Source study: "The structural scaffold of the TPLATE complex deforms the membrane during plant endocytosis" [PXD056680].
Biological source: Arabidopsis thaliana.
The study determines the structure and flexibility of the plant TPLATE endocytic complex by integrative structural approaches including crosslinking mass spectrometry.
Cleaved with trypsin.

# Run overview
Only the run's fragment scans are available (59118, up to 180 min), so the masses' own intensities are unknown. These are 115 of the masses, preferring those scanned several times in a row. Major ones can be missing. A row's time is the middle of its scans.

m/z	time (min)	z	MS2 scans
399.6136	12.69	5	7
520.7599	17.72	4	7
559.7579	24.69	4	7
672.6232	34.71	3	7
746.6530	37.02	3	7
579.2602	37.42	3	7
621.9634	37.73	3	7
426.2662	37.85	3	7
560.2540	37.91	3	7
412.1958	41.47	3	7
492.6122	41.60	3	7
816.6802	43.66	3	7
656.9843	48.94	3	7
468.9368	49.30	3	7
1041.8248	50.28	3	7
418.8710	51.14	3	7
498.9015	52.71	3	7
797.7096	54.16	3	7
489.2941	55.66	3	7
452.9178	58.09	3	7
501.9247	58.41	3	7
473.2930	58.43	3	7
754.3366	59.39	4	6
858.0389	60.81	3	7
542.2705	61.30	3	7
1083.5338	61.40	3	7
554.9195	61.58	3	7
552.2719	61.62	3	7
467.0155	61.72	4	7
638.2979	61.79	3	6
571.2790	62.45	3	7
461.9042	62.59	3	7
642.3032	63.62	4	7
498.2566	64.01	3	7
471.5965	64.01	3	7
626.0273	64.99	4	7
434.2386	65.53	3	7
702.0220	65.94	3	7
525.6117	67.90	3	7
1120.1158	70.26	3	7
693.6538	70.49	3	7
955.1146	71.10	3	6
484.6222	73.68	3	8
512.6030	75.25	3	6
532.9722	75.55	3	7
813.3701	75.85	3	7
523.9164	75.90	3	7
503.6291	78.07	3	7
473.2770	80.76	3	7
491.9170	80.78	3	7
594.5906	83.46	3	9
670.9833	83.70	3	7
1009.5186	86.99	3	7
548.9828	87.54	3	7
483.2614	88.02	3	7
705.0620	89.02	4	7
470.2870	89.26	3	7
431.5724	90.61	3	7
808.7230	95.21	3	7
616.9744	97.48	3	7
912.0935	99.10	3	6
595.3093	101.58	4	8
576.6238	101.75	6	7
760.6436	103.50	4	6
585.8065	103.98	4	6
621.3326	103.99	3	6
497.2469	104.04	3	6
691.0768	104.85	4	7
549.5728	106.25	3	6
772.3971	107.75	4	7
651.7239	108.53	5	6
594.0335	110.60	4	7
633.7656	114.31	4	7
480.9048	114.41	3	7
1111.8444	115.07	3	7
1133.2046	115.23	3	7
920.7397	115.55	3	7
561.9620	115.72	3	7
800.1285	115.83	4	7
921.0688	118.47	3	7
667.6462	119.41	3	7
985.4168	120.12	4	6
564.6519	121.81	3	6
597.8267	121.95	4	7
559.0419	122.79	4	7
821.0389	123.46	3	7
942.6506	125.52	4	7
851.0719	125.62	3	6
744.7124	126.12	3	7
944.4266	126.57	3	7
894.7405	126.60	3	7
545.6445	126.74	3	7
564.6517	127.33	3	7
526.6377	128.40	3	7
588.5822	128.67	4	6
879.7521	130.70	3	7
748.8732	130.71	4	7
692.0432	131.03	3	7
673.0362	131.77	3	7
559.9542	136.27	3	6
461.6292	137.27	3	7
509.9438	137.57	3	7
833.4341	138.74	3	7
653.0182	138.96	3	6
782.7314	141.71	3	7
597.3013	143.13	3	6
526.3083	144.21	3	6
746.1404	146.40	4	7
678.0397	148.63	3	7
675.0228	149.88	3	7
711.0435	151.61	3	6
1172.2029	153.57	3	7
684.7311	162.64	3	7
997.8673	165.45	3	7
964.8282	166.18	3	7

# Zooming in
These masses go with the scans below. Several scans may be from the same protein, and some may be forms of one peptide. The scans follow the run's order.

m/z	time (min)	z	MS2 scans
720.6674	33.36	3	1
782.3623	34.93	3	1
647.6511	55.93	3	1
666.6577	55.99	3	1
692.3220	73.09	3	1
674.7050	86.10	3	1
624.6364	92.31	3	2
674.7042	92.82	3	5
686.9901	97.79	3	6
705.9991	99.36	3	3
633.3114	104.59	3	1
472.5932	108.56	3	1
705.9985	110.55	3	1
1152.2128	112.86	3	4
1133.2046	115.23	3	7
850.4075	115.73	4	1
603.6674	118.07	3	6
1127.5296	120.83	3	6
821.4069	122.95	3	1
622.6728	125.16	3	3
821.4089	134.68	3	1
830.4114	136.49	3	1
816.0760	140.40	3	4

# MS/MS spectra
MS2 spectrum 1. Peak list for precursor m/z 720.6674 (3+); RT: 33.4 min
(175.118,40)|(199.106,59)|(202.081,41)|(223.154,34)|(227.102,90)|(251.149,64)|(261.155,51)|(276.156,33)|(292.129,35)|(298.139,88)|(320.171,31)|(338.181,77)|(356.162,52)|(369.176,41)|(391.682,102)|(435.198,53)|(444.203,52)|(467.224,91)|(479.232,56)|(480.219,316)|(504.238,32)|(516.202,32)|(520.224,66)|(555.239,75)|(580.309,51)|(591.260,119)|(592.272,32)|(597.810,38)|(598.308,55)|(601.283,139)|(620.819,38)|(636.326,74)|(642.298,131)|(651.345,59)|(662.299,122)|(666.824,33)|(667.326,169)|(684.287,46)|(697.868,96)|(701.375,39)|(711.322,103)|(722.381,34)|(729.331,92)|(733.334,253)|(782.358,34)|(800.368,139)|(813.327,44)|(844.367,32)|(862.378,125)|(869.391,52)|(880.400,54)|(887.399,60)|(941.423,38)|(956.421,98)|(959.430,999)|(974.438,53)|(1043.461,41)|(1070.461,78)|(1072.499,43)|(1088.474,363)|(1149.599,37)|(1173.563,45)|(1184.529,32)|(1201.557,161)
Peptide call: HLGNGYSASSNLPEAAADEEK
Posterior probability: 99%
From: Calcium-binding EF hand family protein (ATEH1, Q9LM78)
Labelled peaks:
199.106	internal PE-CO
202.081	internal SN
223.154	a2
227.102	internal PE
251.149	b2
276.156	y2
298.139	internal PEA
356.162	b7-H2O^2
369.176	internal PEAA
391.682	b8-H2O^2
435.198	b9-H2O^2
444.203	b9^2
479.232	b5
480.219	y9^2
520.224	y4
555.239	internal PEAAAD
591.260	y5
592.272	b12-H2O^2
601.283	b12^2
642.298	b6
662.299	y6
711.322	b7-H2O
729.331	b7
733.334	y7
782.358	b8-H2O
800.368	b8
844.367	y8-H2O
862.378	y8
869.391	b9-H2O
887.399	b9
941.423	y9-H2O
956.421	b10-H2O
959.430	y9
974.438	b10
1070.461	b11-H2O
1088.474	b11
1173.563	a12
1184.529	b12-NH3
1201.557	b12

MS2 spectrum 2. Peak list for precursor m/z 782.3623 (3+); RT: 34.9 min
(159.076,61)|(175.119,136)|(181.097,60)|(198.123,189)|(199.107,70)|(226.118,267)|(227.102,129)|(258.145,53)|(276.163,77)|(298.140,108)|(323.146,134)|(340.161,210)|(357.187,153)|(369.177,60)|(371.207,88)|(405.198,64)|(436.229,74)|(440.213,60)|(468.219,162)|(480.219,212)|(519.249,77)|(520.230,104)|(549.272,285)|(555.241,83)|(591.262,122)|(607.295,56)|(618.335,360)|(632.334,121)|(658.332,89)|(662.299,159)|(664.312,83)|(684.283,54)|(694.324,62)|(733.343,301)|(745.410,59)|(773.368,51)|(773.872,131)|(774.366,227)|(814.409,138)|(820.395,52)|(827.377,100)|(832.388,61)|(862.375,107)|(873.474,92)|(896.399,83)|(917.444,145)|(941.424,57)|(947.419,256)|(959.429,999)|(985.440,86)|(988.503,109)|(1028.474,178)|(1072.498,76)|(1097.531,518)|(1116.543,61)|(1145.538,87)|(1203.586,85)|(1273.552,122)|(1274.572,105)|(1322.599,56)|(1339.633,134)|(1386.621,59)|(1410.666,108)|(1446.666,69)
Against scan 1, the neutral mass is about 185.08 Da heavier. Shared peaks include that scan's y4, y5, y6, y7, y8, y9 and y9^2. Moved by the same mass: scan 1's b2 to 436.229 (b4 here), b5 to 664.312 (b7 here), b6 to 827.377 (b8 here), b8 to 985.440 (b10 here), b11 to 1273.552 (b13 here).
Peptide call: ANHLGNGYSASSNLPEAAADEEK
Posterior probability: 99%
From: Calcium-binding EF hand family protein (ATEH1, Q9LM78)
Labelled peaks:
258.145	y2-H2O
298.140	internal PEA
323.146	b3
369.177	internal PEAA
405.198	y3
436.229	b4
440.213	internal PEAAA
480.219	y9^2
520.230	y4
555.241	internal PEAAAD
591.262	y5
607.295	b6
662.299	y6
664.312	b7
733.343	y7
827.377	b8
862.375	y8
896.399	b9-H2O
941.424	y9-H2O
959.429	y9
985.440	b10
1273.552	b13
1386.621	b14

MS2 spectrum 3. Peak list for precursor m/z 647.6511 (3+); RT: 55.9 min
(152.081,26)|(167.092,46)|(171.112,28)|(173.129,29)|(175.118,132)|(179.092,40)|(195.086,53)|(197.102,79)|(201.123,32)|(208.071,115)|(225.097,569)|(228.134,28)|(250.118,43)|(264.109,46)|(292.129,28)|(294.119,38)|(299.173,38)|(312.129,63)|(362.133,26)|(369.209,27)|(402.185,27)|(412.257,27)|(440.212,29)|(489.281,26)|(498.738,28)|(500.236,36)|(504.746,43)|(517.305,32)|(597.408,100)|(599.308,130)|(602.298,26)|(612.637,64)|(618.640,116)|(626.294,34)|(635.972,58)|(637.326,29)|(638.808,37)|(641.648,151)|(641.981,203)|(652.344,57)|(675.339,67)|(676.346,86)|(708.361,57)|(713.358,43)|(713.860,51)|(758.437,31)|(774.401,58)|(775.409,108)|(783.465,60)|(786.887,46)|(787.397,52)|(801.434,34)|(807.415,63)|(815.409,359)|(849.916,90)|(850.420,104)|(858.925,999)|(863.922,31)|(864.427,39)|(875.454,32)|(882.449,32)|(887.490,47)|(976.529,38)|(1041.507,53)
Peptide call: SHSGFLDRQNFYNSLR
Posterior probability: 99%
From: Calcium-binding EF hand family protein (ATEH1, Q9LM78)
Labelled peaks:
173.129	internal SL-CO
175.118	y1
197.102	a2
201.123	internal SL
225.097	b2
292.129	internal SGF
294.119	b3-H2O
312.129	b3
489.281	y4
599.308	y9^2
618.640	y15^3
641.648	prec-H2O^3
641.981	prec-NH3^3
652.344	y5
713.358	y11^2
713.860	y11^2 13C
786.887	y12^2
815.409	y13^2
849.916	y14-H2O^2
850.420	y14-NH3^2
858.925	y14^2
1041.507	y8

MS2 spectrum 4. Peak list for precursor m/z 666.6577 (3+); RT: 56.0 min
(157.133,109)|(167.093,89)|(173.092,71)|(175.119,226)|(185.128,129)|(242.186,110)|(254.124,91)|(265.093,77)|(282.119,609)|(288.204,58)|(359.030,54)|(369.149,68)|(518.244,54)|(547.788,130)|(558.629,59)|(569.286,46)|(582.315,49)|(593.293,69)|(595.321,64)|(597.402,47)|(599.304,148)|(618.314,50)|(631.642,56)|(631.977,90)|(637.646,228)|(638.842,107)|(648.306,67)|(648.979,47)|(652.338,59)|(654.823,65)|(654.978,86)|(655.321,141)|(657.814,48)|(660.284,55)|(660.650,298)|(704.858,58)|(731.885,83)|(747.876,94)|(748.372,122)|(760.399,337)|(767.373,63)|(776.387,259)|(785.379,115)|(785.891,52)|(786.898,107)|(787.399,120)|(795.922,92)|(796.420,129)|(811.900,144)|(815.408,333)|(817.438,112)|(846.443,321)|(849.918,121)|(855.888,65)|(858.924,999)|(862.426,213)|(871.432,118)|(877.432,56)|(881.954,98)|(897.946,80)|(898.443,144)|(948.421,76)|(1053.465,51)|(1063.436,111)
Peptide call: SH[Carbamidomethyl]SGFLDRQNFYNSLR
Posterior probability: 35%
From: Calcium-binding EF hand family protein (ATEH1, Q9LM78), if the peptide is right
Labelled peaks:
175.119	y1
254.124	a2
282.119	b2
288.204	y2
369.149	b3
599.304	y9^2
637.646	y15^3
648.306	y10-NH3^2
652.338	y5
660.650	prec-H2O^3
704.858	y11-NH3^2
786.898	y12^2
787.399	y12^2 13C
815.408	y13^2
849.918	y14-H2O^2
855.888	b14^2
858.924	y14^2

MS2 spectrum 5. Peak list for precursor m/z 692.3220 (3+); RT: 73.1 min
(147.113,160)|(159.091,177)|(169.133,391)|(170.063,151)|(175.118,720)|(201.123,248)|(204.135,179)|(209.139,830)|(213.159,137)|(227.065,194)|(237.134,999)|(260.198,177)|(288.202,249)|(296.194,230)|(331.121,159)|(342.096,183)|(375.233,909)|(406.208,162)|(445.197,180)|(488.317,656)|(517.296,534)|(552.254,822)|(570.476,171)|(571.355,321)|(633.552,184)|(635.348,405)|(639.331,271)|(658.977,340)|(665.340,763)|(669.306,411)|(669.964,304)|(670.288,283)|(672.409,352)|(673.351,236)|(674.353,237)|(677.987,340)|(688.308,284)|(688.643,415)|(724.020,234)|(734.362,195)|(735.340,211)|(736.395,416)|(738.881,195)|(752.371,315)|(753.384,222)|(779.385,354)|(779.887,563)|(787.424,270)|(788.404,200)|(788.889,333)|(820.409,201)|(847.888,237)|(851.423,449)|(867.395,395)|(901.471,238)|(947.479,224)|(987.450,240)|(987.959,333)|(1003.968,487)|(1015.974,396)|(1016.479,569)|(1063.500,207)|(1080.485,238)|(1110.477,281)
Peptide call: HVWELSDQDNDTM[Oxidation]LSLR
Posterior probability: 99%
From: Calcium-binding EF hand family protein (ATEH1, Q9LM78)
Labelled peaks:
159.091	immonium W
175.118	y1
201.123	internal LS
209.139	a2
237.134	b2
288.202	y2
331.121	internal SDQ
375.233	y3
488.317	y4
552.254	b4
571.355	y5-CH4SO
635.348	y5
665.340	b5
670.288	b11^2
734.362	b6-H2O
736.395	y6
752.371	b6
787.424	y7-CH4SO
851.423	y7
867.395	b7
901.471	y8-CH4SO
1080.485	y9
1110.477	b9

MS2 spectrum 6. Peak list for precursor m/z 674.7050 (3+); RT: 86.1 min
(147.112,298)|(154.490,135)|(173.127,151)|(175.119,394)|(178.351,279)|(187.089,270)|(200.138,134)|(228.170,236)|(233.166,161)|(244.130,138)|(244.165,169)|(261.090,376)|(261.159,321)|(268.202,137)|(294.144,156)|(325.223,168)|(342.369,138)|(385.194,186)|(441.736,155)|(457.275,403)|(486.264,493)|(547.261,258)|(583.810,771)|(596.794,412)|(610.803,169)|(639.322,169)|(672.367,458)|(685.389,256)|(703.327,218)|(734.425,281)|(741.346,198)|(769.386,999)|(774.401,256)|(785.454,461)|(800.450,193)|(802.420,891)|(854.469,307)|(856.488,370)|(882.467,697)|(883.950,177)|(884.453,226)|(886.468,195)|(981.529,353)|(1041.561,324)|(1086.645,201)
Peptide call: RDLTPE[Carbamidomethyl]IVNAALNTPAAAK
Posterior probability: 70%
From: Calcium-binding EF hand family protein (ATEH1, Q9LM78), if the peptide is right
Labelled peaks:
147.112	y1
200.138	y2-H2O
385.194	b6^2
441.736	b7^2
457.275	y5
486.264	b4
583.810	b10^2
672.367	y7
769.386	b6
774.401	b14-H2O^2
785.454	y8
854.469	a7
856.488	y9
882.467	b7
981.529	b8
1041.561	y11

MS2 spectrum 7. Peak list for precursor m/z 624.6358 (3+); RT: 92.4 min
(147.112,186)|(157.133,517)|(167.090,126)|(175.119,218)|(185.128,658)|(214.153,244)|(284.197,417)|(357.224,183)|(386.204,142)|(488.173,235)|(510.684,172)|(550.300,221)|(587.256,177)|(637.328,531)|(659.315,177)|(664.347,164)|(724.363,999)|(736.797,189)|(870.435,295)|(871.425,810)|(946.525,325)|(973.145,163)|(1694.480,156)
Peptide call: ALVVSGNGGDMFSSFQQK
Posterior probability: 90%
From: Calcium-binding EF hand family protein (ATEH1, Q9LM78)
Labelled peaks:
147.112	y1
157.133	a2
185.128	b2
284.197	b3
386.204	y3-NH3
550.300	y4
637.328	y5
724.363	y6
736.797	y14-NH3^2
870.435	b10
871.425	y7

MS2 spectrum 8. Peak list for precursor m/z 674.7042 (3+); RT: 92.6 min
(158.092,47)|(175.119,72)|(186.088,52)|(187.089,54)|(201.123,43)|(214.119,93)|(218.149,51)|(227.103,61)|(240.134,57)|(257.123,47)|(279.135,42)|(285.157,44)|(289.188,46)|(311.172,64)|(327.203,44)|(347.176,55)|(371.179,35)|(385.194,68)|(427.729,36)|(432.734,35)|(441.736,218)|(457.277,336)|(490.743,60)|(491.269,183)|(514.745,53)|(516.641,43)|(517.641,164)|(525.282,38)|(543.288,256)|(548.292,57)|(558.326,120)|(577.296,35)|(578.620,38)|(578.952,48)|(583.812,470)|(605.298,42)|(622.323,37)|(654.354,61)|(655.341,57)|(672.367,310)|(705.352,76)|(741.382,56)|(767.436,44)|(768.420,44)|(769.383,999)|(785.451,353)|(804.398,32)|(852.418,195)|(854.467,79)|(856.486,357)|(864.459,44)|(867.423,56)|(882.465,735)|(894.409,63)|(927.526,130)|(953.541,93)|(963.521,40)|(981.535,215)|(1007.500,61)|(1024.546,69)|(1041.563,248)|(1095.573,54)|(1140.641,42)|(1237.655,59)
Peptide call: [Carbamidomethyl]-RDLTPEIVNAALNTPAAAK
Posterior probability: 40%
Not ruled out: RD[Carbamidomethyl]LTPEIVNAALNTPAAAK [20%]
From: Calcium-binding EF hand family protein (ATEH1, Q9LM78), if the peptide is right
Labelled peaks under the best match:
158.092	internal NA-CO
186.088	internal NA
201.123	y2-NH3
214.119	internal VN
218.149	y2
227.103	internal PE
240.134	internal PAA
257.123	internal NAA
285.157	internal VNA
289.188	y3
311.172	internal PAAA
327.203	internal IVN
385.194	b6^2
432.734	b7-H2O^2
441.736	b7^2
457.277	y5
491.269	b8^2
525.282	b4-H2O
543.288	b4
548.292	b9^2
558.326	y6
583.812	b10^2
622.323	b5-H2O
654.354	y7-H2O
655.341	y7-NH3
672.367	y7
767.436	y8-H2O
768.420	y8-NH3
769.383	b6
785.451	y8
854.467	a7
856.486	y9
864.459	b7-H2O
882.465	b7
927.526	y10
953.541	a8
963.521	b8-H2O
981.535	b8
1024.546	y11-NH3
1041.563	y11
1095.573	b9
1140.641	y12
1237.655	b11

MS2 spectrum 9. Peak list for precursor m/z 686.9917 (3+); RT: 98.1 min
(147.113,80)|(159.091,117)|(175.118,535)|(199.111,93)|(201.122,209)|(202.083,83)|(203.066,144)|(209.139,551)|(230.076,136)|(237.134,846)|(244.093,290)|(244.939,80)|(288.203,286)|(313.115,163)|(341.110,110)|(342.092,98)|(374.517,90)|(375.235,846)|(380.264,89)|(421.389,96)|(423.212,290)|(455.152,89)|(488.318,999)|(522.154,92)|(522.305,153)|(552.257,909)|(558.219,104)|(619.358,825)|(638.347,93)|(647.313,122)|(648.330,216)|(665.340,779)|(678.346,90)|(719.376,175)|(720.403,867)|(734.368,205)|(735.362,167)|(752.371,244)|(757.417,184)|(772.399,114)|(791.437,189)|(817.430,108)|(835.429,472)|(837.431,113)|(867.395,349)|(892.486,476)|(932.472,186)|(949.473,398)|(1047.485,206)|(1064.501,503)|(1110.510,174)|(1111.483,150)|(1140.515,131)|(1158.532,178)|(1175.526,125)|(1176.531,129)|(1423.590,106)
Compared with scan 5, the neutral mass is about 15.99 Da lighter. The peaks in common include scan 5's b4, b5, b6, b7, y1, y2, y3 and y4. Shifted by that mass: that scan's y5 to 619.358, y6 to 720.403, y7 to 835.429, y9 to 1064.501.
Peptide call: HVWELSDQDNDTMLSLR
Posterior probability: 99%
From: Calcium-binding EF hand family protein (ATEH1, Q9LM78)
Labelled peaks:
159.091	immonium W
175.118	y1
201.122	internal LS
202.083	internal DN-CO
203.066	internal SD
209.139	a2
230.076	internal DN
237.134	b2
244.093	internal DQ
288.203	y2
375.235	y3
423.212	b3
488.318	y4
552.257	b4
619.358	y5
665.340	b5
720.403	y6
752.371	b6
835.429	y7
867.395	b7
949.473	y8
1064.501	y9
1175.526	y10-NH3
1176.531	y10-NH3 13C

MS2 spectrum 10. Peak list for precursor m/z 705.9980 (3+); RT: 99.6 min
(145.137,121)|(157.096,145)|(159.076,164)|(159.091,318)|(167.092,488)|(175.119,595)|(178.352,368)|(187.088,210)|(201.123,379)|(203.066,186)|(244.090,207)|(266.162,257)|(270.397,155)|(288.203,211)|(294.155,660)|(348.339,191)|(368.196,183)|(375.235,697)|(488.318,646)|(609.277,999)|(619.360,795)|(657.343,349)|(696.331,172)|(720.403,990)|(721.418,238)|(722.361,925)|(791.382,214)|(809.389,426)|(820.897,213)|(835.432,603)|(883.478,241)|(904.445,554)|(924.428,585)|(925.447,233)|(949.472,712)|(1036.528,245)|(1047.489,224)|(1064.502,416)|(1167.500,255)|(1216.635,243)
Against scan 9, the neutral mass is about 57.02 Da heavier. Recurring here: scan 9's y2, y3, y4, y5, y6, y7, y8 and y9. Shifted by that mass: scan 9's b2 to 294.155, b4 to 609.277, b5 to 722.361, b6 to 809.389.
Peptide call: H[Carbamidomethyl]VWELSDQDNDTMLSLR
Posterior probability: 55%
Not ruled out: [Carbamidomethyl]-HVWELSDQDNDTMLSLR [15%]
From: Calcium-binding EF hand family protein (ATEH1, Q9LM78), if the peptide is right
Labelled peaks under the best match:
159.091	immonium W
167.092	a1
175.119	y1
201.123	internal LS
203.066	internal SD
244.090	internal DQ
266.162	a2
288.203	y2
294.155	b2
375.235	y3
488.318	y4
609.277	b4
619.360	y5
720.403	y6
722.361	b5
791.382	b6-H2O
809.389	b6
835.432	y7
949.472	y8
1064.502	y9
1167.500	b9

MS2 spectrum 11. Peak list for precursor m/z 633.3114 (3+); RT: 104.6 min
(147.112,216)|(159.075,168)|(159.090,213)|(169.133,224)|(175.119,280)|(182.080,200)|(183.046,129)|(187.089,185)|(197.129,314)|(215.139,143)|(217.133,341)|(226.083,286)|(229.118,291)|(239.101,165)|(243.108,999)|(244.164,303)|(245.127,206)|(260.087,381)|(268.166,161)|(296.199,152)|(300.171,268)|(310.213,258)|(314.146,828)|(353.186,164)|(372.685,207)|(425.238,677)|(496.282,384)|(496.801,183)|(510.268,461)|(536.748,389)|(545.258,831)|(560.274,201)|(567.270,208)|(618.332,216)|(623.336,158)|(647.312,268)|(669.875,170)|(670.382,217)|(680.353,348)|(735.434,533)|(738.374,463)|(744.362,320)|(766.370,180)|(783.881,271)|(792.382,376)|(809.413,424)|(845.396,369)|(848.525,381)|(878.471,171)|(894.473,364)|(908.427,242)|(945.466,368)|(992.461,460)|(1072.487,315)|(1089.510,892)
Peptide call: NQAPVLDAPFANHLGNGY
Posterior probability: 99%
From: Calcium-binding EF hand family protein (ATEH1, Q9LM78)
Labelled peaks:
169.133	internal PV-CO
182.080	y1
197.129	internal PV
217.133	internal PF-CO
226.083	b2-NH3
229.118	internal LD
239.101	y2
243.108	b2
245.127	internal PF
268.166	internal APV
310.213	internal PVL
314.146	b3
425.238	internal PVLD
510.268	b5
536.748	y10-NH3^2
545.258	y10^2
567.270	internal PFANH
680.353	internal PFANHL
738.374	b7
744.362	y14^2
783.881	y15-H2O^2
792.382	b8-NH3
809.413	b8
845.396	y8
992.461	y9
1072.487	y10-NH3
1089.510	y10

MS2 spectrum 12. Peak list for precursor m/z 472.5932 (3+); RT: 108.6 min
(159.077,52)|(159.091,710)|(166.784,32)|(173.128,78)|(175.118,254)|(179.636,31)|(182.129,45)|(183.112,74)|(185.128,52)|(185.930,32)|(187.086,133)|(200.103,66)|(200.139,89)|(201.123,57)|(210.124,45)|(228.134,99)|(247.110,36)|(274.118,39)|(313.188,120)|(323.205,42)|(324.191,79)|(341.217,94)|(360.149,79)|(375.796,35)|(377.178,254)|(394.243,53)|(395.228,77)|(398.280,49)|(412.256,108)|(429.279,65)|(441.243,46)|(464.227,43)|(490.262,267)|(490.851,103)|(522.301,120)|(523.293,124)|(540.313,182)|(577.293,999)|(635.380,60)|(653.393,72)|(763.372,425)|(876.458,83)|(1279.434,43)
Peptide call: QVLAQIWSLSDR
Posterior probability: 99%
From: Calcium-binding EF hand family protein (ATEH1, Q9LM78)
Labelled peaks:
159.091	immonium W
173.128	internal SL-CO
175.118	y1
183.112	internal SL-H2O
185.128	internal LA
200.103	internal AQ
200.139	a2
201.123	internal SL
210.124	b2-H2O
228.134	b2
274.118	internal WS
313.188	internal LAQ
323.205	b3-H2O
324.191	b3-NH3
341.217	b3
360.149	y3-NH3
377.178	y3
394.243	b4-H2O
395.228	b4-NH3
412.256	b4
490.262	y4
522.301	b5-H2O
540.313	b5
577.293	y5
635.380	b6-H2O
653.393	b6
763.372	y6
876.458	y7

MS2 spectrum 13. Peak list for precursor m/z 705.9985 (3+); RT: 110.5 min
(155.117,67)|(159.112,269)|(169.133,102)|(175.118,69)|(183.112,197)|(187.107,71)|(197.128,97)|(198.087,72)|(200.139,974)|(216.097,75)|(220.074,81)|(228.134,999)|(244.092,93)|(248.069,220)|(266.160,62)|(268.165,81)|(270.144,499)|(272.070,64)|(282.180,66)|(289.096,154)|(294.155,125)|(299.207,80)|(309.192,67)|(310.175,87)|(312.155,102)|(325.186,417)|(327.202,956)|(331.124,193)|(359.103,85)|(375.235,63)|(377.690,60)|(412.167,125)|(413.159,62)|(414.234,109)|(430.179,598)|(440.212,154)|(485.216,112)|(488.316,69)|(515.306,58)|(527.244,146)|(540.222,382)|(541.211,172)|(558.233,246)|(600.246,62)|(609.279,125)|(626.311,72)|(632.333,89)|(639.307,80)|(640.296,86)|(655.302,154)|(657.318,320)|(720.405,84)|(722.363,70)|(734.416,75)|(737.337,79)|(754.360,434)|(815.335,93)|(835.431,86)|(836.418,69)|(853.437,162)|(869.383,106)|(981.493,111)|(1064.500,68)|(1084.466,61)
Peptide call: H[Carbamidomethyl]VWELSDQDNDTMLSLR
Posterior probability: 20%
Not ruled out: [Carbamidomethyl]-HVWELSDQDNDTMLSLR [15%]
From: Calcium-binding EF hand family protein (ATEH1, Q9LM78), if the peptide is right
Labelled peaks under the best match:
175.118	y1
266.160	a2
294.155	b2
375.235	y3
488.316	y4
609.279	b4
720.405	y6
722.363	b5
754.360	y13^2
835.431	y7
1064.500	y9

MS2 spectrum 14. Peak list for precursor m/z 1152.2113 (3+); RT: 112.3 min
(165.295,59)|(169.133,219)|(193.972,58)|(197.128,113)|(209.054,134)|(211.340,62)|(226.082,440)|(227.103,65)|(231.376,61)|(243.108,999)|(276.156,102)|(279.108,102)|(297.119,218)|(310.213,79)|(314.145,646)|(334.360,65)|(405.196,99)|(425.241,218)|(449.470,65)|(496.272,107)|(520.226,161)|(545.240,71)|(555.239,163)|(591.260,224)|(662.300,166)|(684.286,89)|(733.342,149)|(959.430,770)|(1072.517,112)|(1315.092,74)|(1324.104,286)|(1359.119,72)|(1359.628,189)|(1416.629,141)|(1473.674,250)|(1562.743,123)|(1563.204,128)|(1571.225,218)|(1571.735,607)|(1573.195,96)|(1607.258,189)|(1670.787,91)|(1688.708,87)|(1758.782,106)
Peptide call: NQAPVLDAPFANH[Carbamidomethyl]LGNGYSASSNLPEAAADEEK
Posterior probability: 30%
From: Calcium-binding EF hand family protein (ATEH1, Q9LM78), if the peptide is right
Labelled peaks:
169.133	internal PV-CO
197.128	internal PV
226.082	b2-NH3
227.103	internal PE
243.108	b2
276.156	y2
297.119	b3-NH3
310.213	internal PVL
314.145	b3
405.196	y3
425.241	internal PVLD
496.272	internal PVLDA
520.226	y4
555.239	internal PEAAAD
591.260	y5
662.300	y6
733.342	y7
959.430	y9
1072.517	y10
1315.092	y25-NH3^2
1359.119	y26^2
1359.628	y26^2 13C
1416.629	y27^2
1562.743	y30-NH3^2
1571.225	y30^2
1571.735	y30^2 13C
1670.787	y32^2

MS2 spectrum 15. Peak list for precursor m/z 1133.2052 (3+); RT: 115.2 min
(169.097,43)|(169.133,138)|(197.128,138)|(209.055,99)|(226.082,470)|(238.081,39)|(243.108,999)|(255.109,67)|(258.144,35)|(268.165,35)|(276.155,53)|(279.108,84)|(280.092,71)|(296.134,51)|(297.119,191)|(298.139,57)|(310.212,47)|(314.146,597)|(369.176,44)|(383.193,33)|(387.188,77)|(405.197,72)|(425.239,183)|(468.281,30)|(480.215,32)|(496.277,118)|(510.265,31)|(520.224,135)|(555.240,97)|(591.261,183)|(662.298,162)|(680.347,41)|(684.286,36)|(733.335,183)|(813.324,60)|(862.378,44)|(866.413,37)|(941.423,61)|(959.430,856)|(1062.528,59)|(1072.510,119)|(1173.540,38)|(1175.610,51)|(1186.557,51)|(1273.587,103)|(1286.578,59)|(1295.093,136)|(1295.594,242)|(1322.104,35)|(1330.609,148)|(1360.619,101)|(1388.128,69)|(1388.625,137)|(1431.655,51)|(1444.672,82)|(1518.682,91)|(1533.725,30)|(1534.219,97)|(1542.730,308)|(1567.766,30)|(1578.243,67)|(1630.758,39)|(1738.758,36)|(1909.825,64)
Relative to scan 2, this peptide measures about 1052.53 Da heavier. The peaks in common include scan 2's y3, y4, y5, y6, y7, y8, y9 and y9^2.
Peptide call: NQAPVLDAPFANHLGNGYSASSNLPEAAADEEK
Posterior probability: 99%
From: Calcium-binding EF hand family protein (ATEH1, Q9LM78)
Labelled peaks:
169.097	internal AP
169.133	internal PV-CO
197.128	internal PV
226.082	b2-NH3
243.108	b2
258.144	y2-H2O
268.165	internal APV
276.155	y2
296.134	y5^2
297.119	b3-NH3
298.139	internal PEA
310.212	internal PVL
314.146	b3
369.176	internal PEAA
387.188	y3-H2O
405.197	y3
425.239	internal PVLD
480.215	y9^2
496.277	internal PVLDA
510.265	b5
520.224	y4
555.240	internal PEAAAD
591.261	y5
662.298	y6
680.347	internal PFANHL
733.335	y7
862.378	y8
941.423	y9-H2O
959.430	y9
1072.510	y10
1186.557	y11
1273.587	y12
1286.578	y25-NH3^2
1295.093	y25^2
1295.594	y25^2 13C
1322.104	y26-NH3^2
1330.609	y26^2
1360.619	y13
1388.128	y27^2
1388.625	y27^2 13C
1431.655	y14
1444.672	y28^2
1518.682	y15
1533.725	y30-H2O^2
1534.219	y30-NH3^2
1542.730	y30^2
1578.243	y31^2
1738.758	y17
1909.825	y19

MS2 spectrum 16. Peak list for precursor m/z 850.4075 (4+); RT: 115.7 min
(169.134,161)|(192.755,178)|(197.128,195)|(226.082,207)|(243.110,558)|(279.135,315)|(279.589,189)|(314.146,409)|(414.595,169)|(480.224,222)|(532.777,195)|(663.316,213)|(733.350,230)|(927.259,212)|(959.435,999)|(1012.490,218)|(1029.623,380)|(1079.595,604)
Peptide call: NQAPVLDAPFANHLGNGYSASSNLPEAAADEEK isolated at M+1
Posterior probability: 55%
From: Calcium-binding EF hand family protein (ATEH1, Q9LM78), if the peptide is right
Labelled peaks:
169.134	internal PV-CO
197.128	internal PV
226.082	b2-NH3
243.110	b2
314.146	b3
480.224	y9^2
733.350	y7
959.435	y9

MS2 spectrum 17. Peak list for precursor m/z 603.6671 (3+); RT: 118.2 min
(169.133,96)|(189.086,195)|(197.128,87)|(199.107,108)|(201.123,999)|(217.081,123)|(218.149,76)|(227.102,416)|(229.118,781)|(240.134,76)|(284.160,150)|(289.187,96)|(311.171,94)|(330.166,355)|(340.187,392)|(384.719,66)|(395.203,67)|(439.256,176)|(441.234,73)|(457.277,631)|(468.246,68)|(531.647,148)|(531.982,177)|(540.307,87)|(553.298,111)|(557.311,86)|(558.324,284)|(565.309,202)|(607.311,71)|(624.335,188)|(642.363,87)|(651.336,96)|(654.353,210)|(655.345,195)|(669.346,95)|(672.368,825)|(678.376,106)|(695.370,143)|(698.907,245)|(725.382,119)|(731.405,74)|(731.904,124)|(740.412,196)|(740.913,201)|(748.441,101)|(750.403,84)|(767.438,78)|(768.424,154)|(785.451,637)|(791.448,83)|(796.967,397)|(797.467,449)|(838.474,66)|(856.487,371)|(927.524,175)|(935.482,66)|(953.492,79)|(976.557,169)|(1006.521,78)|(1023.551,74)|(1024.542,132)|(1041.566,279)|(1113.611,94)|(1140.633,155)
Peptide call: DLTPEIVNAALNTPAAAK
Posterior probability: 90%
From: Calcium-binding EF hand family protein (ATEH1, Q9LM78)
Labelled peaks:
199.107	internal TP
201.123	a2
218.149	y2
227.102	internal PE
229.118	b2
240.134	internal PAA
289.187	y3
311.171	internal PAAA
330.166	b3
340.187	internal PEI
384.719	y8-NH3^2
439.256	internal PEIV
441.234	internal LTPE
457.277	y5
553.298	internal PEIVN
558.324	y6
624.335	internal PEIVNA
651.336	b6-H2O
654.353	y7-H2O
655.345	y7-NH3
669.346	b6
672.368	y7
731.405	y15-H2O^2
731.904	y15-NH3^2
740.412	y15^2
740.913	y15^2 13C
750.403	b7-H2O
767.438	y8-H2O
785.451	y8
838.474	y9-H2O
856.487	y9
927.524	y10
935.482	b9-H2O
953.492	b9
1006.521	b10-H2O
1023.551	y11-H2O
1041.566	y11
1140.633	y12
Likely also present: SEPVIGLHGGALLGIGYR (3+), giving b2 217.081, y3 395.203, y5 565.309, y10 976.557, y11 1113.611

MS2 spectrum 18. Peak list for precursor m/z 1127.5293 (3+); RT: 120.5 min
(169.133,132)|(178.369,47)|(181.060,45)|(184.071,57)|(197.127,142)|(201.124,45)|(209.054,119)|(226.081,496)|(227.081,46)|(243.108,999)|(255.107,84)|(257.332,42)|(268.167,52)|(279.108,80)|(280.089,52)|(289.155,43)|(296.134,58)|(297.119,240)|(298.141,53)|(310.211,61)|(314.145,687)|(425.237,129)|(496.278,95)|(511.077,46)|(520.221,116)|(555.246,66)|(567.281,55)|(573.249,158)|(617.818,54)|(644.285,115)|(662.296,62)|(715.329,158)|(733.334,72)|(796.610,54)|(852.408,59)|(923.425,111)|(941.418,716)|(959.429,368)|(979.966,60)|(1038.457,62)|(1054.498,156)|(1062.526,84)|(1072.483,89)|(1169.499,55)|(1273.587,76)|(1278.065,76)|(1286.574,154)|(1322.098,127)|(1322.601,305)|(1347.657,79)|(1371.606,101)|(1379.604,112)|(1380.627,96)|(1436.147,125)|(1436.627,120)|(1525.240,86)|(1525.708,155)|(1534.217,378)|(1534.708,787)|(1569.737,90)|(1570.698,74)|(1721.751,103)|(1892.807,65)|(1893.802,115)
Peptide call: NQAPVLDAPFANHLGN[Ammonia-loss]GYSASSNLPEAAADEEK
Posterior probability: 25%
Not ruled out: NQAPVLDAPFAN[Ammonia-loss]HLGNGYSASSNLPEAAADEEK [5%]
From: Calcium-binding EF hand family protein (ATEH1, Q9LM78), if the peptide is right
Labelled peaks under the best match:
169.133	internal PV-CO
197.127	internal PV
226.081	b2-NH3
243.108	b2
268.167	internal APV
296.134	y5^2
297.119	b3-NH3
298.141	internal PEA
310.211	internal PVL
314.145	b3
425.237	internal PVLD
496.278	internal PVLDA
520.221	y4
573.249	y5-H2O
644.285	y6-H2O
662.296	y6
715.329	y7-H2O
733.334	y7
923.425	b18-NH3^2
941.418	y9-H2O
959.429	y9
1054.498	b21^2
1273.587	y12
1278.065	y25-NH3^2
1286.574	y25^2
1322.098	y26^2
1322.601	y26^2 13C
1379.604	y27^2
1436.147	y28^2
1525.708	y30-NH3^2
1534.217	y30^2
1534.708	y30^2 13C
1569.737	y31^2
1721.751	y17-NH3
1892.807	y19
1893.802	y19 13C

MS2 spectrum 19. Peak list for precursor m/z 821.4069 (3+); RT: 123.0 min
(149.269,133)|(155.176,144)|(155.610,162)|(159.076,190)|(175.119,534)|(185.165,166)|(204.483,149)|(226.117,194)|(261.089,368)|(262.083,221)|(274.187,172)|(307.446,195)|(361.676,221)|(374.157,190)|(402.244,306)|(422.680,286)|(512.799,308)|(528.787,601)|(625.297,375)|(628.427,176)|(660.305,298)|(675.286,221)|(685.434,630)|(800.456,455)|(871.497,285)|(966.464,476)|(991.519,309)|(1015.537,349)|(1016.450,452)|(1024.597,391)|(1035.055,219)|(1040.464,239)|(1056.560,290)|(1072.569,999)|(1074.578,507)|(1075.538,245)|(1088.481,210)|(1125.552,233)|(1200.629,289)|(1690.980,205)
Peptide call: MELSQAIVNM[Oxidation]EQGGSADGLLQVR
Posterior probability: 99%
From: Calcium-binding EF hand family protein (ATEH1, Q9LM78)
Labelled peaks:
175.119	y1
261.089	b2
274.187	y2
402.244	y3
660.305	b6
685.434	y6
800.456	y7
871.497	y8
1015.537	y10
1072.569	y11
1200.629	y12

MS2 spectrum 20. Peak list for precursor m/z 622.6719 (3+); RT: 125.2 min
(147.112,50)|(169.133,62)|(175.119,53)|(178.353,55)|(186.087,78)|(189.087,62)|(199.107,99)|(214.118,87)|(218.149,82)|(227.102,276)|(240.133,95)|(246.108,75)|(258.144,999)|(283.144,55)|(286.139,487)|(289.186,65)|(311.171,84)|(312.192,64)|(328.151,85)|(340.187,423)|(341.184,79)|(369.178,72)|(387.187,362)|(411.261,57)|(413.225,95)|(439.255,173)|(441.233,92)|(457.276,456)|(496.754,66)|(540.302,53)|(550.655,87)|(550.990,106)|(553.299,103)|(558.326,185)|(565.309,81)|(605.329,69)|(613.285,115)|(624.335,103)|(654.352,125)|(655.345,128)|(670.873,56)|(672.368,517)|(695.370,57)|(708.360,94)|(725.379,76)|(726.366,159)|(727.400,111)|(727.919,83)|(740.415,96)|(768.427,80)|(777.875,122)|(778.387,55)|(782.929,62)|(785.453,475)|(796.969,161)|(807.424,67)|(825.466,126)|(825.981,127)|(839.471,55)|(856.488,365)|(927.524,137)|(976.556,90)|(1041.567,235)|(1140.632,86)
Against scan 17, this peptide measures about 57.01 Da heavier. Recurring here: scan 17's y6, y7, y8, y9, y10, y11, y12 and y15^2. Shifted by that mass: that scan's b2 to 286.139, b3 to 387.187, b6 to 726.366.
Peptide call: [Carbamidomethyl]-DLTPEIVNAALNTPAAAK
Posterior probability: 50%
Not ruled out: D[Carbamidomethyl]LTPEIVNAALNTPAAAK [20%]
From: Calcium-binding EF hand family protein (ATEH1, Q9LM78), if the peptide is right
Labelled peaks under the best match:
147.112	y1
186.087	internal NA
199.107	internal TP
214.118	internal VN
218.149	y2
227.102	internal PE
240.133	internal PAA
258.144	a2
286.139	b2
289.186	y3
311.171	internal PAAA
312.192	internal LTP
328.151	internal TPE
340.187	internal PEI
341.184	internal TPAA
369.178	b3-H2O
387.187	b3
439.255	internal PEIV
441.233	internal LTPE
457.276	y5
553.299	internal PEIVN
558.326	y6
613.285	b5
624.335	internal PEIVNA
654.352	y7-H2O
655.345	y7-NH3
672.368	y7
708.360	b6-H2O
726.366	b6
740.415	y15^2
768.427	y8-NH3
785.453	y8
807.424	b7-H2O
839.471	y9-NH3
856.488	y9
927.524	y10
1041.567	y11
1140.632	y12

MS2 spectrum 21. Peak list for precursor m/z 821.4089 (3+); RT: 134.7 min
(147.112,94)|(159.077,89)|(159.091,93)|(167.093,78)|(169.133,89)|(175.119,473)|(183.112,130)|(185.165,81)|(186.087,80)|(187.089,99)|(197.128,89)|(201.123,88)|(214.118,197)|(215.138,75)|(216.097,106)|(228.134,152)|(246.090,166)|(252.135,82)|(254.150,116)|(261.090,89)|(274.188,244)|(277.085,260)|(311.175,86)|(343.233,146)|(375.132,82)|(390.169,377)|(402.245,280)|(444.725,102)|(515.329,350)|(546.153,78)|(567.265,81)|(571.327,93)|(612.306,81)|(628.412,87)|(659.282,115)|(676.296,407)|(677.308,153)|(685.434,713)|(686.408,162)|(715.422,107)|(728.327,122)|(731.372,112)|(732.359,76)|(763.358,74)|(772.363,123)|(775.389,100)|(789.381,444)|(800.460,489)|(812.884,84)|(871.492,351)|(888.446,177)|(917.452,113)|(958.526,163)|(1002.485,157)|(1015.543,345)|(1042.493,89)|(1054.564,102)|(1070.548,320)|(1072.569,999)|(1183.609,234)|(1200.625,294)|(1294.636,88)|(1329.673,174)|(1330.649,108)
The same precursor as scan 19, but 12 min later. A modification may sit on another residue here, which would move the fragments between the two sites. The peaks in common include that scan's y2, y3, y6, y7, y8, y10, y11 and y12.
Peptide call: M[Oxidation]ELSQAIVNMEQGGSADGLLQVR
Posterior probability: 99%
From: Calcium-binding EF hand family protein (ATEH1, Q9LM78)
Labelled peaks:
159.077	internal SA
175.119	y1
183.112	internal LS-H2O
186.087	internal QG
201.123	internal LS
214.118	internal VN
216.097	internal SQ
228.134	internal QV
246.090	internal NM
261.090	internal ME
274.188	y2
277.085	b2
375.132	internal NME
390.169	b3
402.245	y3
515.329	y4
628.412	y5
676.296	b6
685.434	y6
789.381	b7
800.460	y7
871.492	y8
888.446	b8
958.526	y9
1002.485	b9
1015.543	y10
1054.564	y11-H2O
1072.569	y11
1183.609	y12-NH3
1200.625	y12
1329.673	y13

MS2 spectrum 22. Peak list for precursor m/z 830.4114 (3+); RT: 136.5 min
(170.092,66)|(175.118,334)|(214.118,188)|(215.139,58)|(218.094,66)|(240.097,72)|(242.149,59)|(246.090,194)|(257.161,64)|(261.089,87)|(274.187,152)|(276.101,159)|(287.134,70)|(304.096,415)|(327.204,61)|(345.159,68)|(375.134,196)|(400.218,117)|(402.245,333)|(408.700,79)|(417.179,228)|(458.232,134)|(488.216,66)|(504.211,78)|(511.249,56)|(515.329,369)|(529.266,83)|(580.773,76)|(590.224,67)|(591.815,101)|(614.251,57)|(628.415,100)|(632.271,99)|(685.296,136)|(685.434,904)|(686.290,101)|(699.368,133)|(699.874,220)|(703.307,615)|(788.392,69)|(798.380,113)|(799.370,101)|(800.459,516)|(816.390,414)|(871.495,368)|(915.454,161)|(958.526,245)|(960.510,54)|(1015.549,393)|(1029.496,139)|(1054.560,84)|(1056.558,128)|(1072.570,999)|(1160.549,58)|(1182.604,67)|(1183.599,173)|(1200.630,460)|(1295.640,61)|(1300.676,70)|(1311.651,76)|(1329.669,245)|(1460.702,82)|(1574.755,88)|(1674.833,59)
Peptide call: unassigned

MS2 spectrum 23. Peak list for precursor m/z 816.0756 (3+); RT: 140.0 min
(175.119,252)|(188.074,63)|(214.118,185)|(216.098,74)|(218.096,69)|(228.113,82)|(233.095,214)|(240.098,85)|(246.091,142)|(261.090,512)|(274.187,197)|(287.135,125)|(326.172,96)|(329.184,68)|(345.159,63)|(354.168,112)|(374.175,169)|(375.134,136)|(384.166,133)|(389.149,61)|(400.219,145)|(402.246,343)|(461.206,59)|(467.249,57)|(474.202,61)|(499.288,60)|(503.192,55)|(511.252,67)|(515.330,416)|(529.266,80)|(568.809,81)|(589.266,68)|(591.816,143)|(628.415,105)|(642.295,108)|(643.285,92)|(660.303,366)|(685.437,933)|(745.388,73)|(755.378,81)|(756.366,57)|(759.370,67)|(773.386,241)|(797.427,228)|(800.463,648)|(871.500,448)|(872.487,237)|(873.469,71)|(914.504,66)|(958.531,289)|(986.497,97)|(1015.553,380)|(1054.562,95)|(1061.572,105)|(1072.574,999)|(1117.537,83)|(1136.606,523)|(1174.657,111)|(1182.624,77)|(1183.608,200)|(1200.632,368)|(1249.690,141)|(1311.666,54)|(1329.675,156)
Compared with scan 19, the neutral mass is about 15.99 Da lighter. The peaks in common include scan 19's y2, y3, y6, y7, y8, y10, y11 and y12.
Peptide call: MELSQAIVNMEQGGSADGLLQVR
Posterior probability: 99%
From: Calcium-binding EF hand family protein (ATEH1, Q9LM78)
Labelled peaks:
175.119	y1
214.118	internal VN
216.098	internal SQ
218.096	internal NM-CO
233.095	a2
246.091	internal NM
261.090	b2
274.187	y2
287.135	internal SQA
329.184	internal LSQ
345.159	internal VNM
374.175	b3
375.134	internal NME
389.149	internal MEQ
400.219	internal LSQA
402.246	y3
461.206	b4
474.202	internal VNME
503.192	internal NMEQ
515.330	y4
589.266	b5
591.816	y12-H2O^2
628.415	y5
642.295	b6-H2O
660.303	b6
685.437	y6
745.388	a7
755.378	b7-H2O
756.366	b7-NH3
773.386	b7
800.463	y7
871.500	y8
958.531	y9
986.497	b9
1015.553	y10
1054.562	y11-H2O
1072.574	y11
1117.537	b10
1182.624	y12-H2O
1183.608	y12-NH3
1200.632	y12
1311.666	y13-H2O
1329.675	y13

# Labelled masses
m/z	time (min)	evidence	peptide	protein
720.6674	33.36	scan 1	HLGNGYSASSNLPEAAADEEK	ATEH1
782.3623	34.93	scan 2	ANHLGNGYSASSNLPEAAADEEK	ATEH1
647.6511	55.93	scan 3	SHSGFLDRQNFYNSLR	ATEH1
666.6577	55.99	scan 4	SH[Carbamidomethyl]SGFLDRQNFYNSLR (only a guess)	ATEH1, if the peptide is right
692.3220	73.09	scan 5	HVWELSDQDNDTM[Oxidation]LSLR	ATEH1
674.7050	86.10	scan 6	RDLTPE[Carbamidomethyl]IVNAALNTPAAAK (uncertain)	ATEH1, if the peptide is right
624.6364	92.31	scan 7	ALVVSGNGGDMFSSFQQK	ATEH1
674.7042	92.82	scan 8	[Carbamidomethyl]-RDLTPEIVNAALNTPAAAK (only a guess)	ATEH1, if the peptide is right
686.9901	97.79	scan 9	HVWELSDQDNDTMLSLR	ATEH1
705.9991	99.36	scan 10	H[Carbamidomethyl]VWELSDQDNDTMLSLR (uncertain)	ATEH1, if the peptide is right
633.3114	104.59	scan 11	NQAPVLDAPFANHLGNGY	ATEH1
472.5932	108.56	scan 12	QVLAQIWSLSDR	ATEH1
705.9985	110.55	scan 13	H[Carbamidomethyl]VWELSDQDNDTMLSLR (only a guess)	ATEH1, if the peptide is right
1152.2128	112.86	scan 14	NQAPVLDAPFANH[Carbamidomethyl]LGNGYSASSNLPEAAADEEK (only a guess)	ATEH1, if the peptide is right
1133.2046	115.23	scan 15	NQAPVLDAPFANHLGNGYSASSNLPEAAADEEK	ATEH1
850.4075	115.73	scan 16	NQAPVLDAPFANHLGNGYSASSNLPEAAADEEK isolated at M+1 (uncertain)	ATEH1, if the peptide is right
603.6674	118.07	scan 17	DLTPEIVNAALNTPAAAK	ATEH1
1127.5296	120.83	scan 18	NQAPVLDAPFANHLGN[Ammonia-loss]GYSASSNLPEAAADEEK (only a guess)	ATEH1, if the peptide is right
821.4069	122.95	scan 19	MELSQAIVNM[Oxidation]EQGGSADGLLQVR	ATEH1
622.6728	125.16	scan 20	[Carbamidomethyl]-DLTPEIVNAALNTPAAAK (uncertain)	ATEH1, if the peptide is right
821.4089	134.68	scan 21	M[Oxidation]ELSQAIVNMEQGGSADGLLQVR	ATEH1
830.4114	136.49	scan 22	not assigned	-
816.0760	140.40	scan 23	MELSQAIVNMEQGGSADGLLQVR	ATEH1

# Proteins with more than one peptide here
- Scans 1, 2, 3, 5, 7, 9, 11, 12, 15, 17, 19, 21 and 23: 10 peptides of Calcium-binding EF hand family protein (ATEH1, Q9LM78). These scans cover residues 43-70, 80-97, 246-263, 399-415, 508-540 and 626-648 of its 1019 residues. Scans 4, 6, 8, 10, 13, 14, 16, 18 and 20 may belong here too.